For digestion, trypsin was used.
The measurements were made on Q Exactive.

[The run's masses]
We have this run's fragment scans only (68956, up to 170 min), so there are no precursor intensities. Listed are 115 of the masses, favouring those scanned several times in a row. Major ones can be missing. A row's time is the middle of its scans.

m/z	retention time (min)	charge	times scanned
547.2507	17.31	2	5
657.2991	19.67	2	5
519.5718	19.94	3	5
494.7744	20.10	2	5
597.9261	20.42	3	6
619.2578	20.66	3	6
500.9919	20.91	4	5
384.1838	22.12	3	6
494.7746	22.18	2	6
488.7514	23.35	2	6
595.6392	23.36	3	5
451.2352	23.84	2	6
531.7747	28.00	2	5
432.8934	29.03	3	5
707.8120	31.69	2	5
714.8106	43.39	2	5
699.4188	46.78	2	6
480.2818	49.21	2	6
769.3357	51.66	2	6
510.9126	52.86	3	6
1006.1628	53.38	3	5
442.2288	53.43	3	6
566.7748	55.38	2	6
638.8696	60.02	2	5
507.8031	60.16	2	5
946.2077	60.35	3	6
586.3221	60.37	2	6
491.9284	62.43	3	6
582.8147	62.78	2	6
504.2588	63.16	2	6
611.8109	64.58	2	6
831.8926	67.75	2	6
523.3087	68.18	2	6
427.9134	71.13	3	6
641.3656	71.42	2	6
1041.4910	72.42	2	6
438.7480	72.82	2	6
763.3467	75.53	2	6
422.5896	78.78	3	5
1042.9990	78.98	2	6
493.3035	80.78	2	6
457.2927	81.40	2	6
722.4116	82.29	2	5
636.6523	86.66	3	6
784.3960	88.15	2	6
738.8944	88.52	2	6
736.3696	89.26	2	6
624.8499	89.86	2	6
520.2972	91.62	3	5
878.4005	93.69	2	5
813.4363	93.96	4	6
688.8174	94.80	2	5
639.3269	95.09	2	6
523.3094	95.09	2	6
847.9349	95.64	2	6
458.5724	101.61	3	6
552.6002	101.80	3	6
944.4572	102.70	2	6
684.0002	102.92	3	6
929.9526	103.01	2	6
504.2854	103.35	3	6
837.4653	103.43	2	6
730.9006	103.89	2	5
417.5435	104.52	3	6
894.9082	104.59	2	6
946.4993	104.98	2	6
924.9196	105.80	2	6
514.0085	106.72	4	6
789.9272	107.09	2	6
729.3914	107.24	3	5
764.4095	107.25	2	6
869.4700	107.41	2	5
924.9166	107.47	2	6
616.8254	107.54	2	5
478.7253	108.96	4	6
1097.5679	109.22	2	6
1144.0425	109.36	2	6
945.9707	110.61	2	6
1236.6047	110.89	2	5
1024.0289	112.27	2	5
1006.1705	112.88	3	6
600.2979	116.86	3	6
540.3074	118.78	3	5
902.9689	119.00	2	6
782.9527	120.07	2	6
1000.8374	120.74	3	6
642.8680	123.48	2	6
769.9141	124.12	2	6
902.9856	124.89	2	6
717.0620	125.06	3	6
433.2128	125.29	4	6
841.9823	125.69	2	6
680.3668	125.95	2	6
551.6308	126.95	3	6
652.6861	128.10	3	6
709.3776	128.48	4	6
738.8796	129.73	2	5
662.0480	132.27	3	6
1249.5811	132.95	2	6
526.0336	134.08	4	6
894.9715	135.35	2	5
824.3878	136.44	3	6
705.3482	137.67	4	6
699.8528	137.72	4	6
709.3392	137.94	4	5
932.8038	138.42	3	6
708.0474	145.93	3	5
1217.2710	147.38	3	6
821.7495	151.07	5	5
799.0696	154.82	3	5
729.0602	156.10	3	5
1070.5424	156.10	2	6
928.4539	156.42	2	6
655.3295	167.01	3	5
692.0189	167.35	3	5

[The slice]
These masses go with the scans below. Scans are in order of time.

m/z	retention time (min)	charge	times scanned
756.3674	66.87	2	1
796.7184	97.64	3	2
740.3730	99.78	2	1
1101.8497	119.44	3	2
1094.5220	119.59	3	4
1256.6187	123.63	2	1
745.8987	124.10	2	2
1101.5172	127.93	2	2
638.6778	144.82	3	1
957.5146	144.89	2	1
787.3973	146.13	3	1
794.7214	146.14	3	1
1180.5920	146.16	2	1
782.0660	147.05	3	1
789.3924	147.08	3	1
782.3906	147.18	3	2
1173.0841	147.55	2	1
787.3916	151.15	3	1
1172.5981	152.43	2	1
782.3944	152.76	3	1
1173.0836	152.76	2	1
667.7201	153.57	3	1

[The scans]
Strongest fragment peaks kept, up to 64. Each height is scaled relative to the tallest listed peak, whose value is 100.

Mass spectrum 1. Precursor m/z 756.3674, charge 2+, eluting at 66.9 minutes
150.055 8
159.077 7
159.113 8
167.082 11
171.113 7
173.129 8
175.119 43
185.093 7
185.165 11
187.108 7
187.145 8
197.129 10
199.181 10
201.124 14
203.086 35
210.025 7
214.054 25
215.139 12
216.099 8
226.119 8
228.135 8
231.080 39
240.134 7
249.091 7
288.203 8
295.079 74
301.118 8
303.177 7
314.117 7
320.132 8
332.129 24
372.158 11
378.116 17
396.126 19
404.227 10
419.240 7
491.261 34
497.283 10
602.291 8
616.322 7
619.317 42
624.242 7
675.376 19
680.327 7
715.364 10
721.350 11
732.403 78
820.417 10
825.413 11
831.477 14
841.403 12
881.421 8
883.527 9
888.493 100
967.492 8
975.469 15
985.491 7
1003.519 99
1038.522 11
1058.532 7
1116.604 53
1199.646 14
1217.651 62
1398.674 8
Best match: M(+15.99)M(+15.99)TLDGVIQSTQR
Confidence: 99%
Fragment ions:
150.055 8 none
159.077 7 none
159.113 8 none
167.082 11 none
171.113 7 none
173.129 8 none
175.119 43 y(1)
185.093 7 none
185.165 11 none
187.108 7 none
187.145 8 internal TL-CO
197.129 10 internal TL-H2O
199.181 10 none
201.124 14 none
203.086 35 none
210.025 7 none
214.054 25 none
215.139 12 internal TL
216.099 8 internal QS
226.119 8 none
228.135 8 none
231.080 39 b(2)-CH4SO
240.134 7 none
249.091 7 internal M(+15.99)T
288.203 8 none
295.079 74 b(2)
301.118 8 none
303.177 7 y(2)
314.117 7 none
320.132 8 none
332.129 24 b(3)-CH4SO
372.158 11 none
378.116 17 b(3)-H2O
396.126 19 b(3)
404.227 10 y(3)
419.240 7 none
491.261 34 y(4)
497.283 10 none
602.291 8 y(5)-NH3
616.322 7 none
619.317 42 y(5)
624.242 7 b(5)
675.376 19 none
680.327 7 none
715.364 10 none
721.350 11 none
732.403 78 y(6)
820.417 10 none
825.413 11 none
831.477 14 y(7)
841.403 12 none
881.421 8 none
883.527 9 none
888.493 100 y(8)
967.492 8 none
975.469 15 none
985.491 7 none
1003.519 99 y(9)
1038.522 11 none
1058.532 7 none
1116.604 53 y(10)
1199.646 14 y(11)-H2O
1217.651 62 y(11)
1398.674 8 none

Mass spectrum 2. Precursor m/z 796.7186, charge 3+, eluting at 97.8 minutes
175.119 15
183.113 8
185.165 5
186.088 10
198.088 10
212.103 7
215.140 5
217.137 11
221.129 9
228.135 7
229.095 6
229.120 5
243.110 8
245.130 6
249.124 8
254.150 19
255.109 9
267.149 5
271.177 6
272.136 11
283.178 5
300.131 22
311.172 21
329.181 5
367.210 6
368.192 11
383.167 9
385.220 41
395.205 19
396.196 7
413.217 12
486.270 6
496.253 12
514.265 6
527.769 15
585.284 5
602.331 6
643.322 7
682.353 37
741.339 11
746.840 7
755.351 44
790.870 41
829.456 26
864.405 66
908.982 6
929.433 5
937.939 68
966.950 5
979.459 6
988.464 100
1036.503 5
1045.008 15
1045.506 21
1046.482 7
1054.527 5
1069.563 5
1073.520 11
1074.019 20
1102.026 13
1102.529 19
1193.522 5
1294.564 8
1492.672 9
Best match: GGAGGLTFFAPN(+0.98)EDRVDSGLYSR with an M+1 precursor
Confidence: 75%
Lower-ranked matches: GGAGGLTFFAPNEDRVDSGLYSR with an M+2 precursor 15%
A deamidated peptide is hard to tell from a heavier isotope of the unmodified one.
Fragment ions, taking the likeliest candidate:
175.119 15 y(1)
183.113 8 none
185.165 5 none
186.088 10 b(3)
198.088 10 none
212.103 7 none
215.140 5 none
217.137 11 none
221.129 9 none
228.135 7 none
229.095 6 none
229.120 5 none
243.110 8 b(4)
245.130 6 none
249.124 8 none
254.150 19 none
255.109 9 none
267.149 5 none
271.177 6 none
272.136 11 a(5)
283.178 5 none
300.131 22 b(5)
311.172 21 none
329.181 5 none
367.210 6 none
368.192 11 none
383.167 9 none
385.220 41 a(6)
395.205 19 b(6)-H2O
396.196 7 none
413.217 12 b(6)
486.270 6 a(7)
496.253 12 b(7)-H2O
514.265 6 b(7)
527.769 15 none
585.284 5 none
602.331 6 none
643.322 7 b(8)-H2O
682.353 37 y(6)
741.339 11 none
746.840 7 none
755.351 44 none
790.870 41 none
829.456 26 none
864.405 66 none
908.982 6 none
929.433 5 none
937.939 68 none
966.950 5 none
979.459 6 y(17)-NH3++
988.464 100 none
1036.503 5 none
1045.008 15 none
1045.506 21 none
1046.482 7 none
1054.527 5 none
1069.563 5 none
1073.520 11 none
1074.019 20 none
1102.026 13 none
1102.529 19 none
1193.522 5 none
1294.564 8 none
1492.672 9 none

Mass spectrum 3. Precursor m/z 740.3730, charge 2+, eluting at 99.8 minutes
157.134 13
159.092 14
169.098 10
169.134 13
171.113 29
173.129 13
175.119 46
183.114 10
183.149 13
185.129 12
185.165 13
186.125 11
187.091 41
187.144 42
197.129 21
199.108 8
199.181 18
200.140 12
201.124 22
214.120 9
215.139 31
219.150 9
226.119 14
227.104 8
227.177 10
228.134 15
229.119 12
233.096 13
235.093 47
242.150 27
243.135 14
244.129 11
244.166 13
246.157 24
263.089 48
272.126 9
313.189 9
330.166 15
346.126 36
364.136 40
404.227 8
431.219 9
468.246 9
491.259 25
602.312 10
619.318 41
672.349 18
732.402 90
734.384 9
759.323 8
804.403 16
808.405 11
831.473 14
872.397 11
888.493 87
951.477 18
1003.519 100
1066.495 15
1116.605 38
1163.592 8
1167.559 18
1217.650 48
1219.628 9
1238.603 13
Relative to scan 1, the neutral mass is about 31.99 Da lighter. The peaks in common include that scan's y(4), y(5), y(6), y(7), y(8), y(9), y(10) and y(11). Shifted by that mass: that scan's b(2) to 263.09, b(3) to 364.14.
Best match: MMTLDGVIQSTQR
Confidence: 99%
Fragment ions:
157.134 13 none
159.092 14 none
169.098 10 none
169.134 13 none
171.113 29 none
173.129 13 none
175.119 46 y(1)
183.114 10 none
183.149 13 none
185.129 12 none
185.165 13 none
186.125 11 none
187.091 41 none
187.144 42 internal TL-CO
197.129 21 internal TL-H2O
199.108 8 none
199.181 18 none
200.140 12 none
201.124 22 internal LD-CO
214.120 9 none
215.139 31 internal TL
219.150 9 none
226.119 14 none
227.104 8 none
227.177 10 none
228.134 15 none
229.119 12 internal LD
233.096 13 internal MT
235.093 47 a(2)
242.150 27 internal IQ
243.135 14 none
244.129 11 none
244.166 13 none
246.157 24 none
263.089 48 b(2)
272.126 9 internal DGV
313.189 9 none
330.166 15 internal TLD
346.126 36 b(3)-H2O
364.136 40 b(3)
404.227 8 y(3)
431.219 9 none
468.246 9 none
491.259 25 y(4)
602.312 10 none
619.318 41 y(5)
672.349 18 none
732.402 90 y(6)
734.384 9 none
759.323 8 none
804.403 16 none
808.405 11 none
831.473 14 y(7)
872.397 11 none
888.493 87 y(8)
951.477 18 none
1003.519 100 y(9)
1066.495 15 none
1116.605 38 y(10)
1163.592 8 none
1167.559 18 none
1217.650 48 y(11)
1219.628 9 none
1238.603 13 none

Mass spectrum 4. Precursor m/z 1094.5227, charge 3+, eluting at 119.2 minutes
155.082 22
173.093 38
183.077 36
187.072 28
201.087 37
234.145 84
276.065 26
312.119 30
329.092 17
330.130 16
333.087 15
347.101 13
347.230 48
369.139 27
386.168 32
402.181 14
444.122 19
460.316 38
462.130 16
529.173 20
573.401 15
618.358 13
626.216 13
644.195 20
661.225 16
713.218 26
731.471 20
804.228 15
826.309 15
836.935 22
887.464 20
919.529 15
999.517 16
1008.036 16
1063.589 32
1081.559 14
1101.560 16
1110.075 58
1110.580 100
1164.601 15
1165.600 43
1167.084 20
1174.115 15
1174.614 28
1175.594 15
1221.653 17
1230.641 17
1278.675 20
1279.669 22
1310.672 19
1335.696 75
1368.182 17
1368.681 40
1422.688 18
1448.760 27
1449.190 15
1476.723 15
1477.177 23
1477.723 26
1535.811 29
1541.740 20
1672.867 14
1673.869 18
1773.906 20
Best match: EAEGC(+57.02)DC(+57.02)LQGFQLTHSLGGGTGSGMGTLLISK
Confidence: 99%
Fragment ions:
155.082 22 none
173.093 38 a(2)
183.077 36 b(2)-H2O
187.072 28 internal EG
201.087 37 b(2)
234.145 84 y(2)
276.065 26 internal C(+57.02)D
312.119 30 b(3)-H2O
329.092 17 internal EGC(+57.02)-H2O
330.130 16 b(3)
333.087 15 internal GC(+57.02)D
347.101 13 internal EGC(+57.02)
347.230 48 y(3)
369.139 27 b(4)-H2O
386.168 32 none
402.181 14 internal C(+57.02)LQ
444.122 19 none
460.316 38 y(4)
462.130 16 internal EGC(+57.02)D
529.173 20 b(5)-H2O
573.401 15 y(5)
618.358 13 none
626.216 13 none
644.195 20 b(6)-H2O
661.225 16 none
713.218 26 none
731.471 20 y(7)
804.228 15 b(7)-H2O
826.309 15 none
836.935 22 y(18)++
887.464 20 y(19)++
919.529 15 y(9)
999.517 16 y(21)-NH3++
1008.036 16 y(21)++
1063.589 32 y(11)
1081.559 14 y(22)++
1101.560 16 y(23)-NH3++
1110.075 58 y(23)++
1110.580 100 y(23)++ isotope
1164.601 15 none
1165.600 43 y(24)-NH3++
1167.084 20 none
1174.115 15 y(24)++
1174.614 28 y(24)++ isotope
1175.594 15 none
1221.653 17 y(13)
1230.641 17 y(25)++
1278.675 20 y(14)
1279.669 22 y(14) isotope
1310.672 19 y(26)++
1335.696 75 y(15)
1368.182 17 y(27)++
1368.681 40 y(27)++ isotope
1422.688 18 none
1448.760 27 y(16)
1449.190 15 none
1476.723 15 y(29)++
1477.177 23 none
1477.723 26 none
1535.811 29 y(17)
1541.740 20 none
1672.867 14 y(18)
1673.869 18 y(18) isotope
1773.906 20 y(19)

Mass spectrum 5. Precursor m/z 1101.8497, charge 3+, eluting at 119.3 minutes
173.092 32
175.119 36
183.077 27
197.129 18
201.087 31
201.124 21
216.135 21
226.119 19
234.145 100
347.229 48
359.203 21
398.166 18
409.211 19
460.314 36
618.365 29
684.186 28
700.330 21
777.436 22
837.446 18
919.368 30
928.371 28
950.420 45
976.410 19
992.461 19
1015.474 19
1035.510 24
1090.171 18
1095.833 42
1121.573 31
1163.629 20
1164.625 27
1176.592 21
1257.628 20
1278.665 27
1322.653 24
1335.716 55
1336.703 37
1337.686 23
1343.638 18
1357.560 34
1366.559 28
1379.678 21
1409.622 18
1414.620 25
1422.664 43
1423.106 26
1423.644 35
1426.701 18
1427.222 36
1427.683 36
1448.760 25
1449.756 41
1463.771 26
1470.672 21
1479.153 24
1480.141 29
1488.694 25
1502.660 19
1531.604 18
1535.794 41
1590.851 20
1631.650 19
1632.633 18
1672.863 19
Best match: EAEGC(+57.02)DC(+57.02)LQGFQLTHSLGGGTGSGMGTLLISK and a sodium ion in place of a proton (+21.982 Da), position not fixed by the fragments
Confidence: 40%
Fragment ions:
173.092 32 a(2)
175.119 36 none
183.077 27 b(2)-H2O
197.129 18 none
201.087 31 b(2)
201.124 21 internal SL
216.135 21 y(2)-H2O
226.119 19 none
234.145 100 y(2)
347.229 48 y(3)
359.203 21 none
398.166 18 none
409.211 19 none
460.314 36 y(4)
618.365 29 none
684.186 28 b(6)
700.330 21 none
777.436 22 none
837.446 18 none
919.368 30 b(16)-H2O++
928.371 28 b(16)++
950.420 45 none
976.410 19 b(17)-NH3++
992.461 19 none
1015.474 19 none
1035.510 24 none
1090.171 18 none
1095.833 42 precursor-H2O+++
1121.573 31 none
1163.629 20 none
1164.625 27 y(12)
1176.592 21 none
1257.628 20 none
1278.665 27 y(14)
1322.653 24 none
1335.716 55 y(15)
1336.703 37 none
1337.686 23 none
1343.638 18 none
1357.560 34 b(27)-NH3++
1366.559 28 none
1379.678 21 none
1409.622 18 none
1414.620 25 none
1422.664 43 none
1423.106 26 none
1423.644 35 none
1426.701 18 none
1427.222 36 none
1427.683 36 none
1448.760 25 y(16)
1449.756 41 y(16) isotope
1463.771 26 none
1470.672 21 none
1479.153 24 b(29)++
1480.141 29 none
1488.694 25 none
1502.660 19 none
1531.604 18 none
1535.794 41 y(17)
1590.851 20 none
1631.650 19 b(14)
1632.633 18 none
1672.863 19 y(18)

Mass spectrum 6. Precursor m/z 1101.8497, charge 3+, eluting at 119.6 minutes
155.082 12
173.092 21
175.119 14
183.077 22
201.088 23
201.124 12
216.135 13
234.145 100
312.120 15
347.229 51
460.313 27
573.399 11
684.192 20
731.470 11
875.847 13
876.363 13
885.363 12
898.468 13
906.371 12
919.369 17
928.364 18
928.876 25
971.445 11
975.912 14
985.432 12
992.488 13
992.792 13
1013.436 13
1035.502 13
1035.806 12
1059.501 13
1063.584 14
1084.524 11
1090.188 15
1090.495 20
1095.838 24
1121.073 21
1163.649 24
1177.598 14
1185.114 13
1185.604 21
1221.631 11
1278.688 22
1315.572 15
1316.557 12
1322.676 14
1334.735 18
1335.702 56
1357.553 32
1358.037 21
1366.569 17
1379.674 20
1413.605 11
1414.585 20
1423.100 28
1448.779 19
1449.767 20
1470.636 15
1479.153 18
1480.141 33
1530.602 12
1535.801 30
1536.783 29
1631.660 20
Best match: EAEGC(+57.02)DC(+57.02)LQGFQLTHSLGGGTGSGMGTLLISK and a sodium ion in place of a proton (+21.982 Da), position not fixed by the fragments
Confidence: 40%
Fragment ions:
155.082 12 none
173.092 21 a(2)
175.119 14 none
183.077 22 b(2)-H2O
201.088 23 b(2)
201.124 12 internal SL
216.135 13 y(2)-H2O
234.145 100 y(2)
312.120 15 b(3)-H2O
347.229 51 y(3)
460.313 27 y(4)
573.399 11 y(5)
684.192 20 b(6)
731.470 11 y(7)
875.847 13 b(15)-H2O++
876.363 13 none
885.363 12 none
898.468 13 none
906.371 12 none
919.369 17 b(16)-H2O++
928.364 18 b(16)++
928.876 25 none
971.445 11 none
975.912 14 b(17)-H2O++
985.432 12 none
992.488 13 none
992.792 13 none
1013.436 13 b(18)++
1035.502 13 none
1035.806 12 none
1059.501 13 none
1063.584 14 y(11)
1084.524 11 none
1090.188 15 none
1090.495 20 none
1095.838 24 precursor-H2O+++
1121.073 21 none
1163.649 24 none
1177.598 14 none
1185.114 13 none
1185.604 21 none
1221.631 11 none
1278.688 22 y(14)
1315.572 15 none
1316.557 12 none
1322.676 14 none
1334.735 18 none
1335.702 56 y(15)
1357.553 32 b(27)-NH3++
1358.037 21 none
1366.569 17 none
1379.674 20 none
1413.605 11 b(28)-H2O++
1414.585 20 none
1423.100 28 none
1448.779 19 y(16)
1449.767 20 none
1470.636 15 b(29)-NH3++
1479.153 18 b(29)++
1480.141 33 none
1530.602 12 b(13)
1535.801 30 y(17)
1536.783 29 none
1631.660 20 b(14)

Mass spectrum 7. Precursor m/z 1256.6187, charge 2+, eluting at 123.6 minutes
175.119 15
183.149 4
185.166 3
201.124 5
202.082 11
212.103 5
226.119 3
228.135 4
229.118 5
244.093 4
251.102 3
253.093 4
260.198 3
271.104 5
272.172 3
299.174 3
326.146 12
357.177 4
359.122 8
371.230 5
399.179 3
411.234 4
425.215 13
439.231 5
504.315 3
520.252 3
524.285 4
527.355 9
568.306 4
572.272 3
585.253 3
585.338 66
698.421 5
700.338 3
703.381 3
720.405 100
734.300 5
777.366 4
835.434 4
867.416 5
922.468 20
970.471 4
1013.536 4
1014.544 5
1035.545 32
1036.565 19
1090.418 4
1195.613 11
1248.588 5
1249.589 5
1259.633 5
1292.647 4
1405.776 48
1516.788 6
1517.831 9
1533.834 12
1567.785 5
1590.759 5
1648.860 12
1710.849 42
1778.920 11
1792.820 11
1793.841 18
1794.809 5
Best match: DLQDDYM(+15.99)NGAPLKISDPVVSYR
Confidence: 90%
Fragment ions:
175.119 15 y(1)
183.149 4 none
185.166 3 none
201.124 5 a(2)
202.082 11 none
212.103 5 none
226.119 3 internal GAP
228.135 4 none
229.118 5 b(2)
244.093 4 none
251.102 3 none
253.093 4 none
260.198 3 none
271.104 5 none
272.172 3 none
299.174 3 none
326.146 12 none
357.177 4 b(3)
359.122 8 internal QDD
371.230 5 none
399.179 3 none
411.234 4 none
425.215 13 y(3)
439.231 5 none
504.315 3 none
520.252 3 none
524.285 4 y(4)
527.355 9 none
568.306 4 none
572.272 3 none
585.253 3 none
585.338 66 none
698.421 5 none
700.338 3 none
703.381 3 y(6)-NH3
720.405 100 y(6)
734.300 5 none
777.366 4 none
835.434 4 y(7)
867.416 5 none
922.468 20 y(8)
970.471 4 none
1013.536 4 none
1014.544 5 none
1035.545 32 y(9)
1036.565 19 none
1090.418 4 none
1195.613 11 none
1248.588 5 none
1249.589 5 none
1259.633 5 none
1292.647 4 none
1405.776 48 none
1516.788 6 none
1517.831 9 none
1533.834 12 none
1567.785 5 none
1590.759 5 b(14)
1648.860 12 none
1710.849 42 none
1778.920 11 none
1792.820 11 b(16)
1793.841 18 none
1794.809 5 none

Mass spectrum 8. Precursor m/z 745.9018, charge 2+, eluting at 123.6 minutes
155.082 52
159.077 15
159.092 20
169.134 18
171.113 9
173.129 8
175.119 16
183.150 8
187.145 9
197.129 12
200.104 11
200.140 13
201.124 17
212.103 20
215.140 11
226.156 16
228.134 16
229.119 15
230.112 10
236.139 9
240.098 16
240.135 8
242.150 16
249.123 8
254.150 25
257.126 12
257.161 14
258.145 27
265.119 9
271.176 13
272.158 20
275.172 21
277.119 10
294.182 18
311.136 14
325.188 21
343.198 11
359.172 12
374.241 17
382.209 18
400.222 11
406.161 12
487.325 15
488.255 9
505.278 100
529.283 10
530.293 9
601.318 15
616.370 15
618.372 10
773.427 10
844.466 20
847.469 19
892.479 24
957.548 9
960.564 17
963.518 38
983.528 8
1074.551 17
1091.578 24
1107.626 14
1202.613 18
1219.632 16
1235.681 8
Best match: TGIQQAFEELVQK
Confidence: 99%
Fragment ions:
155.082 52 none
159.077 15 b(2)
159.092 20 none
169.134 18 none
171.113 9 none
173.129 8 none
175.119 16 none
183.150 8 none
187.145 9 none
197.129 12 none
200.104 11 none
200.140 13 none
201.124 17 none
212.103 20 none
215.140 11 none
226.156 16 none
228.134 16 none
229.119 15 none
230.112 10 none
236.139 9 none
240.098 16 none
240.135 8 none
242.150 16 none
249.123 8 none
254.150 25 b(3)-H2O
257.126 12 none
257.161 14 y(2)-H2O
258.145 27 y(2)-NH3
265.119 9 none
271.176 13 none
272.158 20 b(3)
275.172 21 y(2)
277.119 10 none
294.182 18 none
311.136 14 none
325.188 21 none
343.198 11 none
359.172 12 none
374.241 17 y(3)
382.209 18 b(4)-H2O
400.222 11 b(4)
406.161 12 internal FEE
487.325 15 y(4)
488.255 9 none
505.278 100 none
529.283 10 none
530.293 9 none
601.318 15 y(10)-H2O++
616.370 15 y(5)
618.372 10 none
773.427 10 none
844.466 20 none
847.469 19 none
892.479 24 y(7)
957.548 9 none
960.564 17 none
963.518 38 y(8)
983.528 8 none
1074.551 17 y(9)-NH3
1091.578 24 y(9)
1107.626 14 none
1202.613 18 y(10)-NH3
1219.632 16 y(10)
1235.681 8 none
Likely co-fragmented peptide: GPVQFITQIPNFK, charge 2, m/z 744.92; its peaks: b(2) 155.08, y(2) 294.18, y(4) 505.28, y(7) 847.47, y(9) 1107.63, y(10) 1235.68

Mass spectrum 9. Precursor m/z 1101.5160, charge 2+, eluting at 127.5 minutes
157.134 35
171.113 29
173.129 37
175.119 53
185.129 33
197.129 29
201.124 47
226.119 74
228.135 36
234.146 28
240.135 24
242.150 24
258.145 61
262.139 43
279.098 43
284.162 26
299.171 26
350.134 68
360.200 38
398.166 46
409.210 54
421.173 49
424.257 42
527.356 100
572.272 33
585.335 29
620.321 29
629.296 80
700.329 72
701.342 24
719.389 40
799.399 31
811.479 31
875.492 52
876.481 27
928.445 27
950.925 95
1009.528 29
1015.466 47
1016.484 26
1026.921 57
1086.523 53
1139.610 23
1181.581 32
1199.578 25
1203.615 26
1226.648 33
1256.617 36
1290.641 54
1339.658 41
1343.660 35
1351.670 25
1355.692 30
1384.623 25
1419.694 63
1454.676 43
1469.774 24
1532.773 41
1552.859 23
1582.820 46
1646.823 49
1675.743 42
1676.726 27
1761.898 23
Best match: LSTPQGDC(+57.02)SGLASEVAGYFDK
Confidence: 99%
Fragment ions:
157.134 35 none
171.113 29 none
173.129 37 a(2)
175.119 53 none
185.129 33 none
197.129 29 none
201.124 47 b(2)
226.119 74 none
228.135 36 internal VAG
234.146 28 none
240.135 24 internal SGL-H2O
242.150 24 internal GLA
258.145 61 internal SGL
262.139 43 y(2)
279.098 43 none
284.162 26 b(3)-H2O
299.171 26 none
350.134 68 none
360.200 38 none
398.166 46 internal PQGD
409.210 54 y(3)
421.173 49 none
424.257 42 none
527.356 100 none
572.272 33 y(4)
585.335 29 none
620.321 29 none
629.296 80 y(5)
700.329 72 y(6)
701.342 24 none
719.389 40 none
799.399 31 y(7)
811.479 31 none
875.492 52 none
876.481 27 none
928.445 27 y(8)
950.925 95 y(18)++
1009.528 29 none
1015.466 47 y(9)
1016.484 26 none
1026.921 57 none
1086.523 53 y(10)
1139.610 23 none
1181.581 32 y(11)-H2O
1199.578 25 y(11)
1203.615 26 none
1226.648 33 none
1256.617 36 y(12)
1290.641 54 none
1339.658 41 none
1343.660 35 y(13)
1351.670 25 none
1355.692 30 none
1384.623 25 none
1419.694 63 none
1454.676 43 none
1469.774 24 none
1532.773 41 none
1552.859 23 none
1582.820 46 none
1646.823 49 none
1675.743 42 y(16)
1676.726 27 none
1761.898 23 none

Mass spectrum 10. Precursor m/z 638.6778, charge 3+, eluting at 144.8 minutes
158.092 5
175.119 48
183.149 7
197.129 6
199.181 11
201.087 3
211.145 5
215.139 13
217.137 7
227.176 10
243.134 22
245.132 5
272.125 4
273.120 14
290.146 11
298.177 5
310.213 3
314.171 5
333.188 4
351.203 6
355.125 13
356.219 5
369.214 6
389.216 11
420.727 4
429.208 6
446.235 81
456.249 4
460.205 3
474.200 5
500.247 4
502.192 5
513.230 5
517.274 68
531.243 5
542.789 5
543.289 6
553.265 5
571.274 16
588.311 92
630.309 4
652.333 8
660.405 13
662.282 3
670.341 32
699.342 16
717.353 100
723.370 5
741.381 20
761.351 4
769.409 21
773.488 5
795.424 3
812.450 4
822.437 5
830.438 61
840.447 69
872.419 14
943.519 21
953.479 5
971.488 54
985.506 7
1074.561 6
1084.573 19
Best match: VPISASDVAMLLEAAGVDR
Confidence: 99%
Fragment ions:
158.092 5 y(1)-NH3
175.119 48 y(1)
183.149 7 internal PI-CO
197.129 6 b(2)
199.181 11 internal LL-CO
201.087 3 internal EA
211.145 5 internal PI
215.139 13 internal LE-CO
217.137 7 internal ML-CO
227.176 10 internal LL
243.134 22 internal LE
245.132 5 internal ML
272.125 4 internal EAA
273.120 14 y(2)-NH3
290.146 11 y(2)
298.177 5 internal PIS
310.213 3 b(3)
314.171 5 internal LEA
333.188 4 none
351.203 6 none
355.125 13 none
356.219 5 internal LLE
369.214 6 internal PISA
389.216 11 y(3)
420.727 4 none
429.208 6 y(4)-NH3
446.235 81 y(4)
456.249 4 internal PISAS
460.205 3 none
474.200 5 none
500.247 4 y(5)-NH3
502.192 5 none
513.230 5 none
517.274 68 y(5)
531.243 5 none
542.789 5 none
543.289 6 none
553.265 5 none
571.274 16 internal PISASD
588.311 92 y(6)
630.309 4 none
652.333 8 b(7)-H2O
660.405 13 none
662.282 3 none
670.341 32 b(7)
699.342 16 y(7)-H2O
717.353 100 y(7)
723.370 5 none
741.381 20 none
761.351 4 none
769.409 21 b(8)
773.488 5 none
795.424 3 none
812.450 4 a(9)
822.437 5 b(9)-H2O
830.438 61 y(8)
840.447 69 b(9)
872.419 14 none
943.519 21 y(9)
953.479 5 b(10)-H2O
971.488 54 b(10)
985.506 7 none
1074.561 6 y(10)
1084.573 19 b(11)

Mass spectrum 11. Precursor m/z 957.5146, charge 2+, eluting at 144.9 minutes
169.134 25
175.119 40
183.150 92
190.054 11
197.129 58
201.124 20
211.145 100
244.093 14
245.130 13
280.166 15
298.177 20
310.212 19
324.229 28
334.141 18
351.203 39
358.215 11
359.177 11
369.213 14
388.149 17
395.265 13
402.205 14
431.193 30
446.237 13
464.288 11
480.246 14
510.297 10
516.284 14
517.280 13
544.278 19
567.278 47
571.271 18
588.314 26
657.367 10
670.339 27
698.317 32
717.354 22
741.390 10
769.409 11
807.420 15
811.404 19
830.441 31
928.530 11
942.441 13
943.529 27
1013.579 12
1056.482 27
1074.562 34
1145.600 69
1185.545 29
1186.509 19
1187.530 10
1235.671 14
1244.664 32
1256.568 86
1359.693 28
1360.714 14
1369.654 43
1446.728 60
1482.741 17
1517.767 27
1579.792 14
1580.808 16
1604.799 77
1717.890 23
The same neutral mass as scan 10, in a different charge state and at about the same time. The peaks in common include scan 10's y(1), y(4), y(5), y(6), y(7), y(8), y(9) and y(10).
Best match: VPISASDVAMLLEAAGVDR
Confidence: 99%
Fragment ions:
169.134 25 a(2)
175.119 40 y(1)
183.150 92 none
190.054 11 none
197.129 58 b(2)
201.124 20 none
211.145 100 none
244.093 14 none
245.130 13 none
280.166 15 internal PIS-H2O
298.177 20 internal PIS
310.212 19 b(3)
324.229 28 none
334.141 18 none
351.203 39 none
358.215 11 internal MLL
359.177 11 none
369.213 14 internal PISA
388.149 17 none
395.265 13 none
402.205 14 none
431.193 30 none
446.237 13 y(4)
464.288 11 none
480.246 14 none
510.297 10 none
516.284 14 none
517.280 13 y(5)
544.278 19 none
567.278 47 none
571.271 18 internal PISASD
588.314 26 y(6)
657.367 10 none
670.339 27 b(7)
698.317 32 none
717.354 22 y(7)
741.390 10 none
769.409 11 b(8)
807.420 15 none
811.404 19 none
830.441 31 y(8)
928.530 11 none
942.441 13 none
943.529 27 y(9)
1013.579 12 none
1056.482 27 none
1074.562 34 y(10)
1145.600 69 y(11)
1185.545 29 none
1186.509 19 none
1187.530 10 none
1235.671 14 none
1244.664 32 y(12)
1256.568 86 none
1359.693 28 y(13)
1360.714 14 none
1369.654 43 none
1446.728 60 y(14)
1482.741 17 none
1517.767 27 y(15)
1579.792 14 none
1580.808 16 none
1604.799 77 y(16)
1717.890 23 y(17)

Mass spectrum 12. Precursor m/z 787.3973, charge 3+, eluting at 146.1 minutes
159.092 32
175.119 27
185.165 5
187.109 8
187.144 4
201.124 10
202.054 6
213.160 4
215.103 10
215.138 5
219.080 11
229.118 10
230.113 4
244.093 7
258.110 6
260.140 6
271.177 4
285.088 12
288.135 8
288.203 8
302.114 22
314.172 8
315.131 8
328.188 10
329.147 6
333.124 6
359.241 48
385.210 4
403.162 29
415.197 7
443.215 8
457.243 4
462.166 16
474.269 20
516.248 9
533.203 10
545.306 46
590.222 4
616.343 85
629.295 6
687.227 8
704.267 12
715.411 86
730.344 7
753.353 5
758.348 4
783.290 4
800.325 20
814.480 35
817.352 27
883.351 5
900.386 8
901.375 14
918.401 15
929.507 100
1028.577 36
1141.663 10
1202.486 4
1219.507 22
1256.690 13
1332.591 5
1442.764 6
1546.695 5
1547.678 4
Best match: AM(+15.99)NEAGNITWDLVDVVAADAIR
Confidence: 99%
Fragment ions:
159.092 32 imm W
175.119 27 y(1)
185.165 5 internal LV-CO
187.109 8 internal VD-CO
187.144 4 internal IT-CO
201.124 10 internal DL-CO
202.054 6 none
213.160 4 internal LV
215.103 10 internal VD
215.138 5 internal IT
219.080 11 b(2)
229.118 10 internal DL
230.113 4 none
244.093 7 internal NE
258.110 6 internal EAG
260.140 6 internal TW-CO
271.177 4 y(2)-NH3
285.088 12 none
288.135 8 internal TW
288.203 8 y(2)
302.114 22 internal WD
314.172 8 internal VDV
315.131 8 internal NEA
328.188 10 internal DLV
329.147 6 internal AADA
333.124 6 b(3)
359.241 48 y(3)
385.210 4 internal DVVA
403.162 29 internal TWD
415.197 7 internal WDL
443.215 8 internal DLVD
457.243 4 y(4)-NH3
462.166 16 b(4)
474.269 20 y(4)
516.248 9 internal ITWD
533.203 10 b(5)
545.306 46 y(5)
590.222 4 b(6)
616.343 85 y(6)
629.295 6 none
687.227 8 none
704.267 12 b(7)
715.411 86 y(7)
730.344 7 none
753.353 5 b(8)-CH4SO
758.348 4 none
783.290 4 none
800.325 20 b(8)-NH3
814.480 35 y(8)
817.352 27 b(8)
883.351 5 none
900.386 8 b(9)-H2O
901.375 14 b(9)-NH3
918.401 15 b(9)
929.507 100 y(9)
1028.577 36 y(10)
1141.663 10 y(11)
1202.486 4 b(11)-NH3
1219.507 22 b(11)
1256.690 13 y(12)
1332.591 5 b(12)
1442.764 6 y(13)
1546.695 5 b(14)
1547.678 4 none

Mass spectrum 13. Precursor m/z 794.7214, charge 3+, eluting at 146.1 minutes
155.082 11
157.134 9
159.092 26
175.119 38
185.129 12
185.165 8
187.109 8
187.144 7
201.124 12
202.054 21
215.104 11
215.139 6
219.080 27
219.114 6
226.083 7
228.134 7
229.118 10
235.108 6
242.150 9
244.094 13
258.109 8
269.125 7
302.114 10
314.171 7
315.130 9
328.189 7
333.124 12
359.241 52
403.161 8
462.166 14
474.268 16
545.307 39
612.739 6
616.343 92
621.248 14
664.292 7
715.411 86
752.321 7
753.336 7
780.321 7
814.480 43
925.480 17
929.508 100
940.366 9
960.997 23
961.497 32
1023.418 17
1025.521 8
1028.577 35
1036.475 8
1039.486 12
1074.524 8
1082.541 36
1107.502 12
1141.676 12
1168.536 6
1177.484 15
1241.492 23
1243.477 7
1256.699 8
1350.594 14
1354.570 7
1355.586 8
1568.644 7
Best match: no peptide assigned

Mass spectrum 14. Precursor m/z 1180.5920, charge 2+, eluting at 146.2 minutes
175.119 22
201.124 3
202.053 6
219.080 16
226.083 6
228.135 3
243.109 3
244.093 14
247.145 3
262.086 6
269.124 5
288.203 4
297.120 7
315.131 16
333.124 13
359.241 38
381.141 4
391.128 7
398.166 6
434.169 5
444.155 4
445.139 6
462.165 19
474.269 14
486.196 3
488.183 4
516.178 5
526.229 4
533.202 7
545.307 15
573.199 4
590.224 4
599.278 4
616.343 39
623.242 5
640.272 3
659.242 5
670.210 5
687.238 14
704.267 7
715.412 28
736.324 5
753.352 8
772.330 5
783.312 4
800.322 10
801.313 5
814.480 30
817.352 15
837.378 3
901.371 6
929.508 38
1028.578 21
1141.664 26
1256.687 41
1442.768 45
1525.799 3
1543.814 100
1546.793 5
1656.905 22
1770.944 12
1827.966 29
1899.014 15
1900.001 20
The same neutral mass as scan 12, at another charge and at about the same time. Recurring here: that scan's y(6), y(7), y(8), y(9), y(10), y(11), y(12) and y(13).
Best match: AM(+15.99)NEAGNITWDLVDVVAADAIR
Confidence: 99%
Fragment ions:
175.119 22 y(1)
201.124 3 none
202.053 6 none
219.080 16 b(2)
226.083 6 internal NE-H2O
228.135 3 internal NI
243.109 3 internal AGN
244.093 14 internal NE
247.145 3 none
262.086 6 internal M(+15.99)N
269.124 5 b(3)-CH4SO
288.203 4 y(2)
297.120 7 internal NEA-H2O
315.131 16 internal NEA
333.124 13 b(3)
359.241 38 y(3)
381.141 4 none
391.128 7 internal M(+15.99)NE
398.166 6 b(4)-CH4SO
434.169 5 a(4)
444.155 4 b(4)-H2O
445.139 6 b(4)-NH3
462.165 19 b(4)
474.269 14 y(4)
486.196 3 none
488.183 4 none
516.178 5 b(5)-NH3
526.229 4 b(6)-CH4SO
533.202 7 b(5)
545.307 15 y(5)
573.199 4 b(6)-NH3
590.224 4 b(6)
599.278 4 none
616.343 39 y(6)
623.242 5 none
640.272 3 b(7)-CH4SO
659.242 5 none
670.210 5 none
687.238 14 b(7)-NH3
704.267 7 b(7)
715.412 28 y(7)
736.324 5 none
753.352 8 b(8)-CH4SO
772.330 5 none
783.312 4 none
800.322 10 b(8)-NH3
801.313 5 none
814.480 30 y(8)
817.352 15 b(8)
837.378 3 none
901.371 6 b(9)-NH3
929.508 38 y(9)
1028.578 21 y(10)
1141.664 26 y(11)
1256.687 41 y(12)
1442.768 45 y(13)
1525.799 3 y(14)-H2O
1543.814 100 y(14)
1546.793 5 none
1656.905 22 y(15)
1770.944 12 y(16)
1827.966 29 y(17)
1899.014 15 y(18)
1900.001 20 y(18) isotope

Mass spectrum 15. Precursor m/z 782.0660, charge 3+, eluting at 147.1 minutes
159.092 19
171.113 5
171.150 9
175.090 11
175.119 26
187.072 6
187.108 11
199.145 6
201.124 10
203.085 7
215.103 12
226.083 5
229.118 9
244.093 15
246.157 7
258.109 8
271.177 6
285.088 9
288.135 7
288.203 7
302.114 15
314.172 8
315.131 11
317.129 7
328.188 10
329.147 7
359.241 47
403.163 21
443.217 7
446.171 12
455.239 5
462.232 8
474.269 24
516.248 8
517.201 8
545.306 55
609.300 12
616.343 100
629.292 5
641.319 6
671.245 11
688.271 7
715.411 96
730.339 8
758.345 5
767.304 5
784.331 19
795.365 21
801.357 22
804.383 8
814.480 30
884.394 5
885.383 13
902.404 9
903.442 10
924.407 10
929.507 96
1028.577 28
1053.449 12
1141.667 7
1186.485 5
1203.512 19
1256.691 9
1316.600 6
Relative to scan 14, this peptide measures about 15.99 Da lighter. The peaks in common include that scan's y(5), y(6), y(7), y(8), y(9), y(10), y(11) and y(12). Shifted by that mass: scan 14's b(2) to 203.09, b(3) to 317.13, b(4) to 446.17, b(7) to 688.27, b(8) to 801.36.
Best match: AMNEAGNITWDLVDVVAADAIR
Confidence: 99%
Fragment ions:
159.092 19 imm W
171.113 5 internal VA
171.150 9 internal VV-CO
175.090 11 a(2)
175.119 26 y(1)
187.072 6 internal AD
187.108 11 internal VD-CO
199.145 6 internal VV
201.124 10 internal DL-CO
203.085 7 b(2)
215.103 12 internal VD
226.083 5 internal NE-H2O
229.118 9 internal DL
244.093 15 internal NE
246.157 7 none
258.109 8 internal EAG
271.177 6 y(2)-NH3
285.088 9 none
288.135 7 internal TW
288.203 7 y(2)
302.114 15 internal WD
314.172 8 internal VDV
315.131 11 internal NEA
317.129 7 b(3)
328.188 10 internal DLV
329.147 7 internal AADA
359.241 47 y(3)
403.163 21 internal TWD
443.217 7 internal DLVD
446.171 12 b(4)
455.239 5 none
462.232 8 none
474.269 24 y(4)
516.248 8 internal ITWD
517.201 8 none
545.306 55 y(5)
609.300 12 none
616.343 100 y(6)
629.292 5 none
641.319 6 none
671.245 11 b(7)-NH3
688.271 7 b(7)
715.411 96 y(7)
730.339 8 none
758.345 5 none
767.304 5 none
784.331 19 b(8)-NH3
795.365 21 none
801.357 22 b(8)
804.383 8 none
814.480 30 y(8)
884.394 5 b(9)-H2O
885.383 13 b(9)-NH3
902.404 9 b(9)
903.442 10 none
924.407 10 none
929.507 96 y(9)
1028.577 28 y(10)
1053.449 12 none
1141.667 7 y(11)
1186.485 5 b(11)-NH3
1203.512 19 b(11)
1256.691 9 y(12)
1316.600 6 b(12)
Likely co-fragmented peptide: AFVHWYVGEGM(+15.99)EEGEFSEAR, charge 3, m/z 782.68; its peaks: y(2) 246.16, b(4) 455.24, y(4) 462.23, y(5) 609.30, b(5) 641.32, y(7) 795.37, b(6) 804.38, y(8) 924.41, y(9) 1053.45

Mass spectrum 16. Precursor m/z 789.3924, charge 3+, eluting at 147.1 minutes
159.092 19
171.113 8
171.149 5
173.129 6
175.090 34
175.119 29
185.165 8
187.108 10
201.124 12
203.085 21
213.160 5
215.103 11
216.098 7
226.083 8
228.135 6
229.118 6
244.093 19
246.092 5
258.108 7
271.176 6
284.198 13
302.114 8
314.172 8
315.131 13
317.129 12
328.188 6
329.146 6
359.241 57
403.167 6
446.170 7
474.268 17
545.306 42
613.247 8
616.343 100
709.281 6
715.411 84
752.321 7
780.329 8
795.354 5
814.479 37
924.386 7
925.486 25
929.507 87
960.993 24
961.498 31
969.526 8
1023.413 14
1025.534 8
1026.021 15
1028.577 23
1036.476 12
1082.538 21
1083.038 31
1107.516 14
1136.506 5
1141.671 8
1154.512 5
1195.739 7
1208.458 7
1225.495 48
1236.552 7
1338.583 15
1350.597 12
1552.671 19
Against scan 15, the neutral mass is about 21.98 Da heavier. Shared peaks include scan 15's y(3), y(4), y(5), y(6), y(7), y(8), y(9) and y(10). Moved by the same mass: that scan's b(11) to 1225.50, b(12) to 1338.58.
Best match: AMNEAGNITWDLVDVVAADAIR + a sodium ion in place of a proton (+21.982 Da) (site open)
Confidence: 90%
Fragment ions:
159.092 19 imm W
171.113 8 internal VA
171.149 5 none
173.129 6 none
175.090 34 a(2)
175.119 29 y(1)
185.165 8 internal LV-CO
187.108 10 internal VD-CO
201.124 12 none
203.085 21 b(2)
213.160 5 internal LV
215.103 11 internal VD
216.098 7 internal NE-CO
226.083 8 internal NE-H2O
228.135 6 internal NI
229.118 6 none
244.093 19 internal NE
246.092 5 internal MN
258.108 7 internal EAG
271.176 6 y(2)-NH3
284.198 13 none
302.114 8 none
314.172 8 internal VDV
315.131 13 internal NEA
317.129 12 b(3)
328.188 6 internal LVD
329.146 6 internal AADA
359.241 57 y(3)
403.167 6 none
446.170 7 b(4)
474.268 17 y(4)
545.306 42 y(5)
613.247 8 none
616.343 100 y(6)
709.281 6 none
715.411 84 y(7)
752.321 7 none
780.329 8 none
795.354 5 none
814.479 37 y(8)
924.386 7 none
925.486 25 none
929.507 87 y(9)
960.993 24 y(18)++
961.498 31 y(18)++ isotope
969.526 8 none
1023.413 14 none
1025.534 8 none
1026.021 15 none
1028.577 23 y(10)
1036.476 12 none
1082.538 21 y(20)++
1083.038 31 y(20)++ isotope
1107.516 14 none
1136.506 5 none
1141.671 8 none
1154.512 5 none
1195.739 7 none
1208.458 7 b(11)-NH3
1225.495 48 b(11)
1236.552 7 none
1338.583 15 b(12)
1350.597 12 none
1552.671 19 b(14)

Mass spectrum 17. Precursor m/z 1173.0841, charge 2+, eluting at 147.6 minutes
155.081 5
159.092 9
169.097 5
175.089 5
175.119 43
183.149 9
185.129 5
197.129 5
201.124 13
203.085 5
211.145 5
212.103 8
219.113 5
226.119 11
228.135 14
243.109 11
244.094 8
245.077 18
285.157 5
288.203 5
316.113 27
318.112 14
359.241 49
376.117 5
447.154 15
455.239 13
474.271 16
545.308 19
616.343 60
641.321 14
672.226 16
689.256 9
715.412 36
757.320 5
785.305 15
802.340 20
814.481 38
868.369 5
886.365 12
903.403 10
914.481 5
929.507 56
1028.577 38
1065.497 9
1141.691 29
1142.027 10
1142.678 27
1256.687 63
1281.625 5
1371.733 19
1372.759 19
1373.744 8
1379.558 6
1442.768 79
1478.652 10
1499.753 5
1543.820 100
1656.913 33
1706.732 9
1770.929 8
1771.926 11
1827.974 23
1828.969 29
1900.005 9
Compared with scan 15, the neutral mass is about 0.98 Da heavier. Shared peaks include scan 15's y(4), y(5), y(6), y(7), y(8), y(9), y(10) and y(12). Shifted by that mass: that scan's b(3) to 318.11, b(4) to 447.15, b(7) to 689.26, b(8) to 802.34.
Best match: AMN(+0.98)EAGNITWDLVDVVAADAIR
Confidence: 99%
Fragment ions:
155.081 5 none
159.092 9 imm W
169.097 5 none
175.089 5 a(2)
175.119 43 y(1)
183.149 9 none
185.129 5 internal AI
197.129 5 none
201.124 13 none
203.085 5 b(2)
211.145 5 none
212.103 8 none
219.113 5 none
226.119 11 none
228.135 14 internal NI
243.109 11 internal AGN
244.094 8 none
245.077 18 internal N(+0.98)E
285.157 5 internal GNI
288.203 5 y(2)
316.113 27 internal N(+0.98)EA
318.112 14 b(3)
359.241 49 y(3)
376.117 5 internal MN(+0.98)E
447.154 15 b(4)
455.239 13 none
474.271 16 y(4)
545.308 19 y(5)
616.343 60 y(6)
641.321 14 none
672.226 16 b(7)-NH3
689.256 9 b(7)
715.412 36 y(7)
757.320 5 none
785.305 15 b(8)-NH3
802.340 20 b(8)
814.481 38 y(8)
868.369 5 none
886.365 12 b(9)-NH3
903.403 10 none
914.481 5 y(17)++
929.507 56 y(9)
1028.577 38 y(10)
1065.497 9 none
1141.691 29 none
1142.027 10 none
1142.678 27 none
1256.687 63 y(12)
1281.625 5 none
1371.733 19 none
1372.759 19 none
1373.744 8 none
1379.558 6 none
1442.768 79 y(13)
1478.652 10 none
1499.753 5 none
1543.820 100 y(14)
1656.913 33 y(15)
1706.732 9 none
1770.929 8 y(16)
1771.926 11 y(16) isotope
1827.974 23 y(17)
1828.969 29 y(17) isotope
1900.005 9 none

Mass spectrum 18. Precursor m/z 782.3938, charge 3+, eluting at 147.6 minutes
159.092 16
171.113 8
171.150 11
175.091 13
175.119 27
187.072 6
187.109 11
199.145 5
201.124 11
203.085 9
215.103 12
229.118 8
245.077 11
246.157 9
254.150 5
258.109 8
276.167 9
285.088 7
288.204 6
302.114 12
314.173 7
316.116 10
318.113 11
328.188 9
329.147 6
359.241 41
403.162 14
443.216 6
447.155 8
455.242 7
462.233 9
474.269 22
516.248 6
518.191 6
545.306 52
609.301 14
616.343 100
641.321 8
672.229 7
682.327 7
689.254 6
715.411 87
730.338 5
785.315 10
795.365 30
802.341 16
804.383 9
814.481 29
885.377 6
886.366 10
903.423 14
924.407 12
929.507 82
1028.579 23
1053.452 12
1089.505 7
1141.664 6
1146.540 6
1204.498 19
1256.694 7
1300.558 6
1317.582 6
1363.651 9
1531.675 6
Same neutral mass as scan 17, in a different charge state and at about the same time. The peaks in common include that scan's y(4), y(5), y(6), y(7), y(8), y(9), y(10) and y(12).
Best match: AMN(+0.98)EAGNITWDLVDVVAADAIR
Confidence: 98%
Fragment ions:
159.092 16 imm W
171.113 8 internal VA
171.150 11 internal VV-CO
175.091 13 a(2)
175.119 27 y(1)
187.072 6 internal AD
187.109 11 internal VD-CO
199.145 5 internal VV
201.124 11 internal DL-CO
203.085 9 b(2)
215.103 12 internal VD
229.118 8 internal DL
245.077 11 internal N(+0.98)E
246.157 9 none
254.150 5 none
258.109 8 internal EAG
276.167 9 none
285.088 7 none
288.204 6 y(2)
302.114 12 internal WD
314.173 7 internal VDV
316.116 10 internal N(+0.98)EA
318.113 11 b(3)
328.188 9 internal DLV
329.147 6 internal AADA
359.241 41 y(3)
403.162 14 internal TWD
443.216 6 internal DLVD
447.155 8 b(4)
455.242 7 none
462.233 9 none
474.269 22 y(4)
516.248 6 internal ITWD
518.191 6 b(5)
545.306 52 y(5)
609.301 14 none
616.343 100 y(6)
641.321 8 none
672.229 7 b(7)-NH3
682.327 7 none
689.254 6 b(7)
715.411 87 y(7)
730.338 5 none
785.315 10 b(8)-NH3
795.365 30 none
802.341 16 b(8)
804.383 9 none
814.481 29 y(8)
885.377 6 b(9)-H2O
886.366 10 b(9)-NH3
903.423 14 none
924.407 12 none
929.507 82 y(9)
1028.579 23 y(10)
1053.452 12 none
1089.505 7 none
1141.664 6 y(11)
1146.540 6 none
1204.498 19 b(11)
1256.694 7 y(12)
1300.558 6 b(12)-NH3
1317.582 6 b(12)
1363.651 9 none
1531.675 6 b(14)

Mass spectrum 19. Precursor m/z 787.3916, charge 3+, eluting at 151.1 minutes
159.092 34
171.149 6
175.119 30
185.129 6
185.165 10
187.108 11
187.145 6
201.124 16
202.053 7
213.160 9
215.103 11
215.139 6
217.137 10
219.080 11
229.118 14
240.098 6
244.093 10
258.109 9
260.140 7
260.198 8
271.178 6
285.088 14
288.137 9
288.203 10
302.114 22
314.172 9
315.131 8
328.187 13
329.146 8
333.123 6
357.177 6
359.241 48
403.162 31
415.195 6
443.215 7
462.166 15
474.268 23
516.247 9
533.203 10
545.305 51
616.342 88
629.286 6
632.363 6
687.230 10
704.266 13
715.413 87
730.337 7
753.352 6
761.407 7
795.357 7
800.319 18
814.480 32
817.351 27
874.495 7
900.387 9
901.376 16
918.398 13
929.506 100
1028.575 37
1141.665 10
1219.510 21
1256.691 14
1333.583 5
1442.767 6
Same neutral mass as scan 14, in a different charge state, but 5 min later. Recurring here: scan 14's y(6), y(7), y(8), y(9), y(10), y(11), y(12) and y(13).
Best match: AM(+15.99)NEAGNITWDLVDVVAADAIR
Confidence: 99%
Fragment ions:
159.092 34 imm W
171.149 6 none
175.119 30 y(1)
185.129 6 internal AI
185.165 10 internal LV-CO
187.108 11 internal VD-CO
187.145 6 internal IT-CO
201.124 16 internal DL-CO
202.053 7 none
213.160 9 internal LV
215.103 11 internal VD
215.139 6 internal IT
217.137 10 none
219.080 11 b(2)
229.118 14 internal DL
240.098 6 internal EAG-H2O
244.093 10 internal NE
258.109 9 internal EAG
260.140 7 internal TW-CO
260.198 8 none
271.178 6 y(2)-NH3
285.088 14 none
288.137 9 internal TW
288.203 10 y(2)
302.114 22 internal WD
314.172 9 internal VDV
315.131 8 internal NEA
328.187 13 internal DLV
329.146 8 internal AADA
333.123 6 b(3)
357.177 6 internal VAAD
359.241 48 y(3)
403.162 31 internal TWD
415.195 6 internal WDL
443.215 7 internal DLVD
462.166 15 b(4)
474.268 23 y(4)
516.247 9 internal ITWD
533.203 10 b(5)
545.305 51 y(5)
616.342 88 y(6)
629.286 6 none
632.363 6 none
687.230 10 none
704.266 13 b(7)
715.413 87 y(7)
730.337 7 none
753.352 6 b(8)-CH4SO
761.407 7 none
795.357 7 none
800.319 18 b(8)-NH3
814.480 32 y(8)
817.351 27 b(8)
874.495 7 none
900.387 9 b(9)-H2O
901.376 16 b(9)-NH3
918.398 13 b(9)
929.506 100 y(9)
1028.575 37 y(10)
1141.665 10 y(11)
1219.510 21 b(11)
1256.691 14 y(12)
1333.583 5 none
1442.767 6 y(13)

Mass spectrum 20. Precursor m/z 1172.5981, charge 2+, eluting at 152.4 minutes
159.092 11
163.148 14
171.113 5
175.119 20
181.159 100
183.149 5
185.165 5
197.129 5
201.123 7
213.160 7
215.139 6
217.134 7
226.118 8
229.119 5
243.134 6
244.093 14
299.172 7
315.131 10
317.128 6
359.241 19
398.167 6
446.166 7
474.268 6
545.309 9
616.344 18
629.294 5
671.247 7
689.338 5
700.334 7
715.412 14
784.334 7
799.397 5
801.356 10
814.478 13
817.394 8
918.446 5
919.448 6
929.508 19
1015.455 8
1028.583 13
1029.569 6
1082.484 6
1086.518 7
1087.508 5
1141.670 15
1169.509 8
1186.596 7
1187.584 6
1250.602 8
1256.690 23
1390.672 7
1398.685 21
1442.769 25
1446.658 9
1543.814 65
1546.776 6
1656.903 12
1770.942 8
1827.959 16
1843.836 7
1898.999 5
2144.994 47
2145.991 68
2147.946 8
Same neutral mass as scan 15, at another charge, but 5 min later. Recurring here: scan 15's y(5), y(6), y(7), y(8), y(9), y(10), y(11) and y(12).
Best match: AMNEAGNITWDLVDVVAADAIR
Confidence: 99%
Fragment ions:
159.092 11 imm W
163.148 14 none
171.113 5 internal VA
175.119 20 y(1)
181.159 100 none
183.149 5 none
185.165 5 internal LV-CO
197.129 5 internal IT-H2O
201.123 7 internal DL-CO
213.160 7 internal LV
215.139 6 internal IT
217.134 7 none
226.118 8 none
229.119 5 internal DL
243.134 6 none
244.093 14 internal NE
299.172 7 none
315.131 10 internal NEA
317.128 6 b(3)
359.241 19 y(3)
398.167 6 none
446.166 7 b(4)
474.268 6 y(4)
545.309 9 y(5)
616.344 18 y(6)
629.294 5 none
671.247 7 b(7)-NH3
689.338 5 none
700.334 7 none
715.412 14 y(7)
784.334 7 b(8)-NH3
799.397 5 none
801.356 10 b(8)
814.478 13 y(8)
817.394 8 none
918.446 5 none
919.448 6 none
929.508 19 y(9)
1015.455 8 none
1028.583 13 y(10)
1029.569 6 none
1082.484 6 none
1086.518 7 none
1087.508 5 none
1141.670 15 y(11)
1169.509 8 none
1186.596 7 none
1187.584 6 none
1250.602 8 none
1256.690 23 y(12)
1390.672 7 none
1398.685 21 none
1442.769 25 y(13)
1446.658 9 none
1543.814 65 y(14)
1546.776 6 none
1656.903 12 y(15)
1770.942 8 y(16)
1827.959 16 y(17)
1843.836 7 none
1898.999 5 y(18)
2144.994 47 none
2145.991 68 none
2147.946 8 none

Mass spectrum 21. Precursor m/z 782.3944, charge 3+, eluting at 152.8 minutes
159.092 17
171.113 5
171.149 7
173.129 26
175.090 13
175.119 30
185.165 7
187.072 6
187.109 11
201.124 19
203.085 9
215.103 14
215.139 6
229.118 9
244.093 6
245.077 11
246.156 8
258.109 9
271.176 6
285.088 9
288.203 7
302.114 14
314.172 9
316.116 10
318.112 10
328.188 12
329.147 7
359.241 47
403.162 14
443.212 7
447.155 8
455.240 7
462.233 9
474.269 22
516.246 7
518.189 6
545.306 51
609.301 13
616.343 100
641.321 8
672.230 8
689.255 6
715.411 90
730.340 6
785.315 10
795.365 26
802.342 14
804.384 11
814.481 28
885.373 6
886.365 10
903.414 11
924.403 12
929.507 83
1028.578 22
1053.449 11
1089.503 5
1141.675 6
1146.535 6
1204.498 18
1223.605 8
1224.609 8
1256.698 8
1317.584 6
Same precursor as scan 18, but 5 min later. The peaks in common include scan 18's y(4), y(5), y(6), y(7), y(8), y(9), y(10) and y(12).
Best match: AMN(+0.98)EAGNITWDLVDVVAADAIR
Confidence: 98%
Fragment ions:
159.092 17 imm W
171.113 5 internal VA
171.149 7 none
173.129 26 none
175.090 13 a(2)
175.119 30 y(1)
185.165 7 none
187.072 6 internal AD
187.109 11 internal VD-CO
201.124 19 internal DL-CO
203.085 9 b(2)
215.103 14 internal VD
215.139 6 internal IT
229.118 9 internal DL
244.093 6 none
245.077 11 internal N(+0.98)E
246.156 8 none
258.109 9 internal EAG
271.176 6 y(2)-NH3
285.088 9 none
288.203 7 y(2)
302.114 14 internal WD
314.172 9 internal VDV
316.116 10 internal N(+0.98)EA
318.112 10 b(3)
328.188 12 internal DLV
329.147 7 internal AADA
359.241 47 y(3)
403.162 14 internal TWD
443.212 7 internal DLVD
447.155 8 b(4)
455.240 7 none
462.233 9 none
474.269 22 y(4)
516.246 7 internal ITWD
518.189 6 b(5)
545.306 51 y(5)
609.301 13 none
616.343 100 y(6)
641.321 8 none
672.230 8 b(7)-NH3
689.255 6 b(7)
715.411 90 y(7)
730.340 6 none
785.315 10 b(8)-NH3
795.365 26 none
802.342 14 b(8)
804.384 11 none
814.481 28 y(8)
885.373 6 b(9)-H2O
886.365 10 b(9)-NH3
903.414 11 none
924.403 12 none
929.507 83 y(9)
1028.578 22 y(10)
1053.449 11 none
1089.503 5 none
1141.675 6 none
1146.535 6 none
1204.498 18 b(11)
1223.605 8 none
1224.609 8 none
1256.698 8 y(12)
1317.584 6 b(12)

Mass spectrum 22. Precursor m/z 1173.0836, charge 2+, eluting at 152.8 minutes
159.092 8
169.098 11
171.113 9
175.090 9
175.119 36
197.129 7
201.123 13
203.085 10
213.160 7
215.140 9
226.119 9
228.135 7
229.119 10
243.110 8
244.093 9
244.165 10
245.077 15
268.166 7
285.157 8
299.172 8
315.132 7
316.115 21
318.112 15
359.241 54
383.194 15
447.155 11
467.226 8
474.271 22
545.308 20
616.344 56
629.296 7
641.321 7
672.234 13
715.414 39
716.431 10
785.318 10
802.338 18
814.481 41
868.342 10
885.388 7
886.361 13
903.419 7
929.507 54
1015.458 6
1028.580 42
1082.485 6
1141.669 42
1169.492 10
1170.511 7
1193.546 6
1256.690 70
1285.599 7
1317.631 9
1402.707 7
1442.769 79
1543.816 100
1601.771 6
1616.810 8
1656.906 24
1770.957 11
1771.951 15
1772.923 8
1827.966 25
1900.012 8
Same precursor as scan 17, but 5 min later. Recurring here: that scan's y(9), y(10), y(12), y(13), y(14), y(15), y(16) and y(17).
Best match: AMN(+0.98)EAGNITWDLVDVVAADAIR
Confidence: 99%
Fragment ions:
159.092 8 imm W
169.098 11 none
171.113 9 internal VA
175.090 9 a(2)
175.119 36 y(1)
197.129 7 internal IT-H2O
201.123 13 internal DL-CO
203.085 10 b(2)
213.160 7 internal LV
215.140 9 internal IT
226.119 9 none
228.135 7 internal NI
229.119 10 internal DL
243.110 8 internal AGN
244.093 9 none
244.165 10 none
245.077 15 internal N(+0.98)E
268.166 7 none
285.157 8 internal GNI
299.172 8 none
315.132 7 none
316.115 21 internal N(+0.98)EA
318.112 15 b(3)
359.241 54 y(3)
383.194 15 none
447.155 11 b(4)
467.226 8 none
474.271 22 y(4)
545.308 20 y(5)
616.344 56 y(6)
629.296 7 none
641.321 7 none
672.234 13 b(7)-NH3
715.414 39 y(7)
716.431 10 none
785.318 10 b(8)-NH3
802.338 18 b(8)
814.481 41 y(8)
868.342 10 none
885.388 7 b(9)-H2O
886.361 13 b(9)-NH3
903.419 7 none
929.507 54 y(9)
1015.458 6 none
1028.580 42 y(10)
1082.485 6 none
1141.669 42 y(11)
1169.492 10 none
1170.511 7 none
1193.546 6 none
1256.690 70 y(12)
1285.599 7 none
1317.631 9 none
1402.707 7 none
1442.769 79 y(13)
1543.816 100 y(14)
1601.771 6 none
1616.810 8 none
1656.906 24 y(15)
1770.957 11 y(16)
1771.951 15 y(16) isotope
1772.923 8 none
1827.966 25 y(17)
1900.012 8 none

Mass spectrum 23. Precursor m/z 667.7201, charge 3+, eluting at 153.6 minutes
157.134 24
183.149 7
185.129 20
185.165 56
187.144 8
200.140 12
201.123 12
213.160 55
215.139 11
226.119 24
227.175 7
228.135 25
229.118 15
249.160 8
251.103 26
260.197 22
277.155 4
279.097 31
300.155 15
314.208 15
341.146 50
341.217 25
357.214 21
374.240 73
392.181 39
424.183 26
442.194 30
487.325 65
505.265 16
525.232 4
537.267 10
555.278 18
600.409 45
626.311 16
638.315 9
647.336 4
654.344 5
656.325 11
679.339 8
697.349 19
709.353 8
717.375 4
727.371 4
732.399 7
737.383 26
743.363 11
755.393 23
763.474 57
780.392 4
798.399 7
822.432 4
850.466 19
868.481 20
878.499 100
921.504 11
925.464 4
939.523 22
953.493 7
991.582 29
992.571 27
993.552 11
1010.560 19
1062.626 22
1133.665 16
Best match: VLTPQDTLAAIDYLINLK
Confidence: 99%
Fragment ions:
157.134 24 internal LA-CO
183.149 7 none
185.129 20 internal LA
185.165 56 a(2)
187.144 8 internal LT-CO
200.140 12 internal IN-CO
201.123 12 internal ID-CO
213.160 55 b(2)
215.139 11 internal LT
226.119 24 internal PQ
227.175 7 internal LI
228.135 25 internal IN
229.118 15 internal ID
249.160 8 internal YL-CO
251.103 26 internal DY-CO
260.197 22 y(2)
277.155 4 internal YL
279.097 31 internal DY
300.155 15 internal AID
314.208 15 b(3)
341.146 50 internal PQD
341.217 25 internal LIN
357.214 21 y(3)-NH3
374.240 73 y(3)
392.181 39 internal IDY
424.183 26 none
442.194 30 internal TPQD
487.325 65 y(4)
505.265 16 internal IDYL
525.232 4 none
537.267 10 none
555.278 18 internal PQDTL
600.409 45 y(5)
626.311 16 internal PQDTLA
638.315 9 none
647.336 4 none
654.344 5 b(6)
656.325 11 none
679.339 8 none
697.349 19 none
709.353 8 none
717.375 4 none
727.371 4 none
732.399 7 none
737.383 26 b(7)-H2O
743.363 11 none
755.393 23 b(7)
763.474 57 y(6)
780.392 4 none
798.399 7 none
822.432 4 none
850.466 19 b(8)-H2O
868.481 20 b(8)
878.499 100 y(7)
921.504 11 b(9)-H2O
925.464 4 none
939.523 22 b(9)
953.493 7 none
991.582 29 y(8)
992.571 27 none
993.552 11 none
1010.560 19 b(10)
1062.626 22 y(9)
1133.665 16 y(10)

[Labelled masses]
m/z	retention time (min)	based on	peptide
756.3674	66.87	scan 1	M(+15.99)M(+15.99)TLDGVIQSTQR
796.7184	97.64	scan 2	GGAGGLTFFAPN(+0.98)EDRVDSGLYSR with an M+1 precursor (uncertain)
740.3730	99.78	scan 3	MMTLDGVIQSTQR
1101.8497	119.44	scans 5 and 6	EAEGC(+57.02)DC(+57.02)LQGFQLTHSLGGGTGSGMGTLLISK plus a sodium ion in place of a proton (+21.982 Da), site not determined (only a guess)
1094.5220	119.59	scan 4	EAEGC(+57.02)DC(+57.02)LQGFQLTHSLGGGTGSGMGTLLISK
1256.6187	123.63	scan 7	DLQDDYM(+15.99)NGAPLKISDPVVSYR
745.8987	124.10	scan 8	TGIQQAFEELVQK
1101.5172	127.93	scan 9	LSTPQGDC(+57.02)SGLASEVAGYFDK
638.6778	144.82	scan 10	VPISASDVAMLLEAAGVDR
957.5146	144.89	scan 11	VPISASDVAMLLEAAGVDR
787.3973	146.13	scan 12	AM(+15.99)NEAGNITWDLVDVVAADAIR
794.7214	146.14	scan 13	not assigned
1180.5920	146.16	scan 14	AM(+15.99)NEAGNITWDLVDVVAADAIR
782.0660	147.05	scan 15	AMNEAGNITWDLVDVVAADAIR
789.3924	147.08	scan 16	AMNEAGNITWDLVDVVAADAIR plus a sodium ion in place of a proton (+21.982 Da), site not determined
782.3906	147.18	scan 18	AMN(+0.98)EAGNITWDLVDVVAADAIR
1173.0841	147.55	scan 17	AMN(+0.98)EAGNITWDLVDVVAADAIR
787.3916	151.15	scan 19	AM(+15.99)NEAGNITWDLVDVVAADAIR
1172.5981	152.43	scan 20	AMNEAGNITWDLVDVVAADAIR
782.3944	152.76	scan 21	AMN(+0.98)EAGNITWDLVDVVAADAIR
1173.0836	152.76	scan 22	AMN(+0.98)EAGNITWDLVDVVAADAIR
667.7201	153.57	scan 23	VLTPQDTLAAIDYLINLK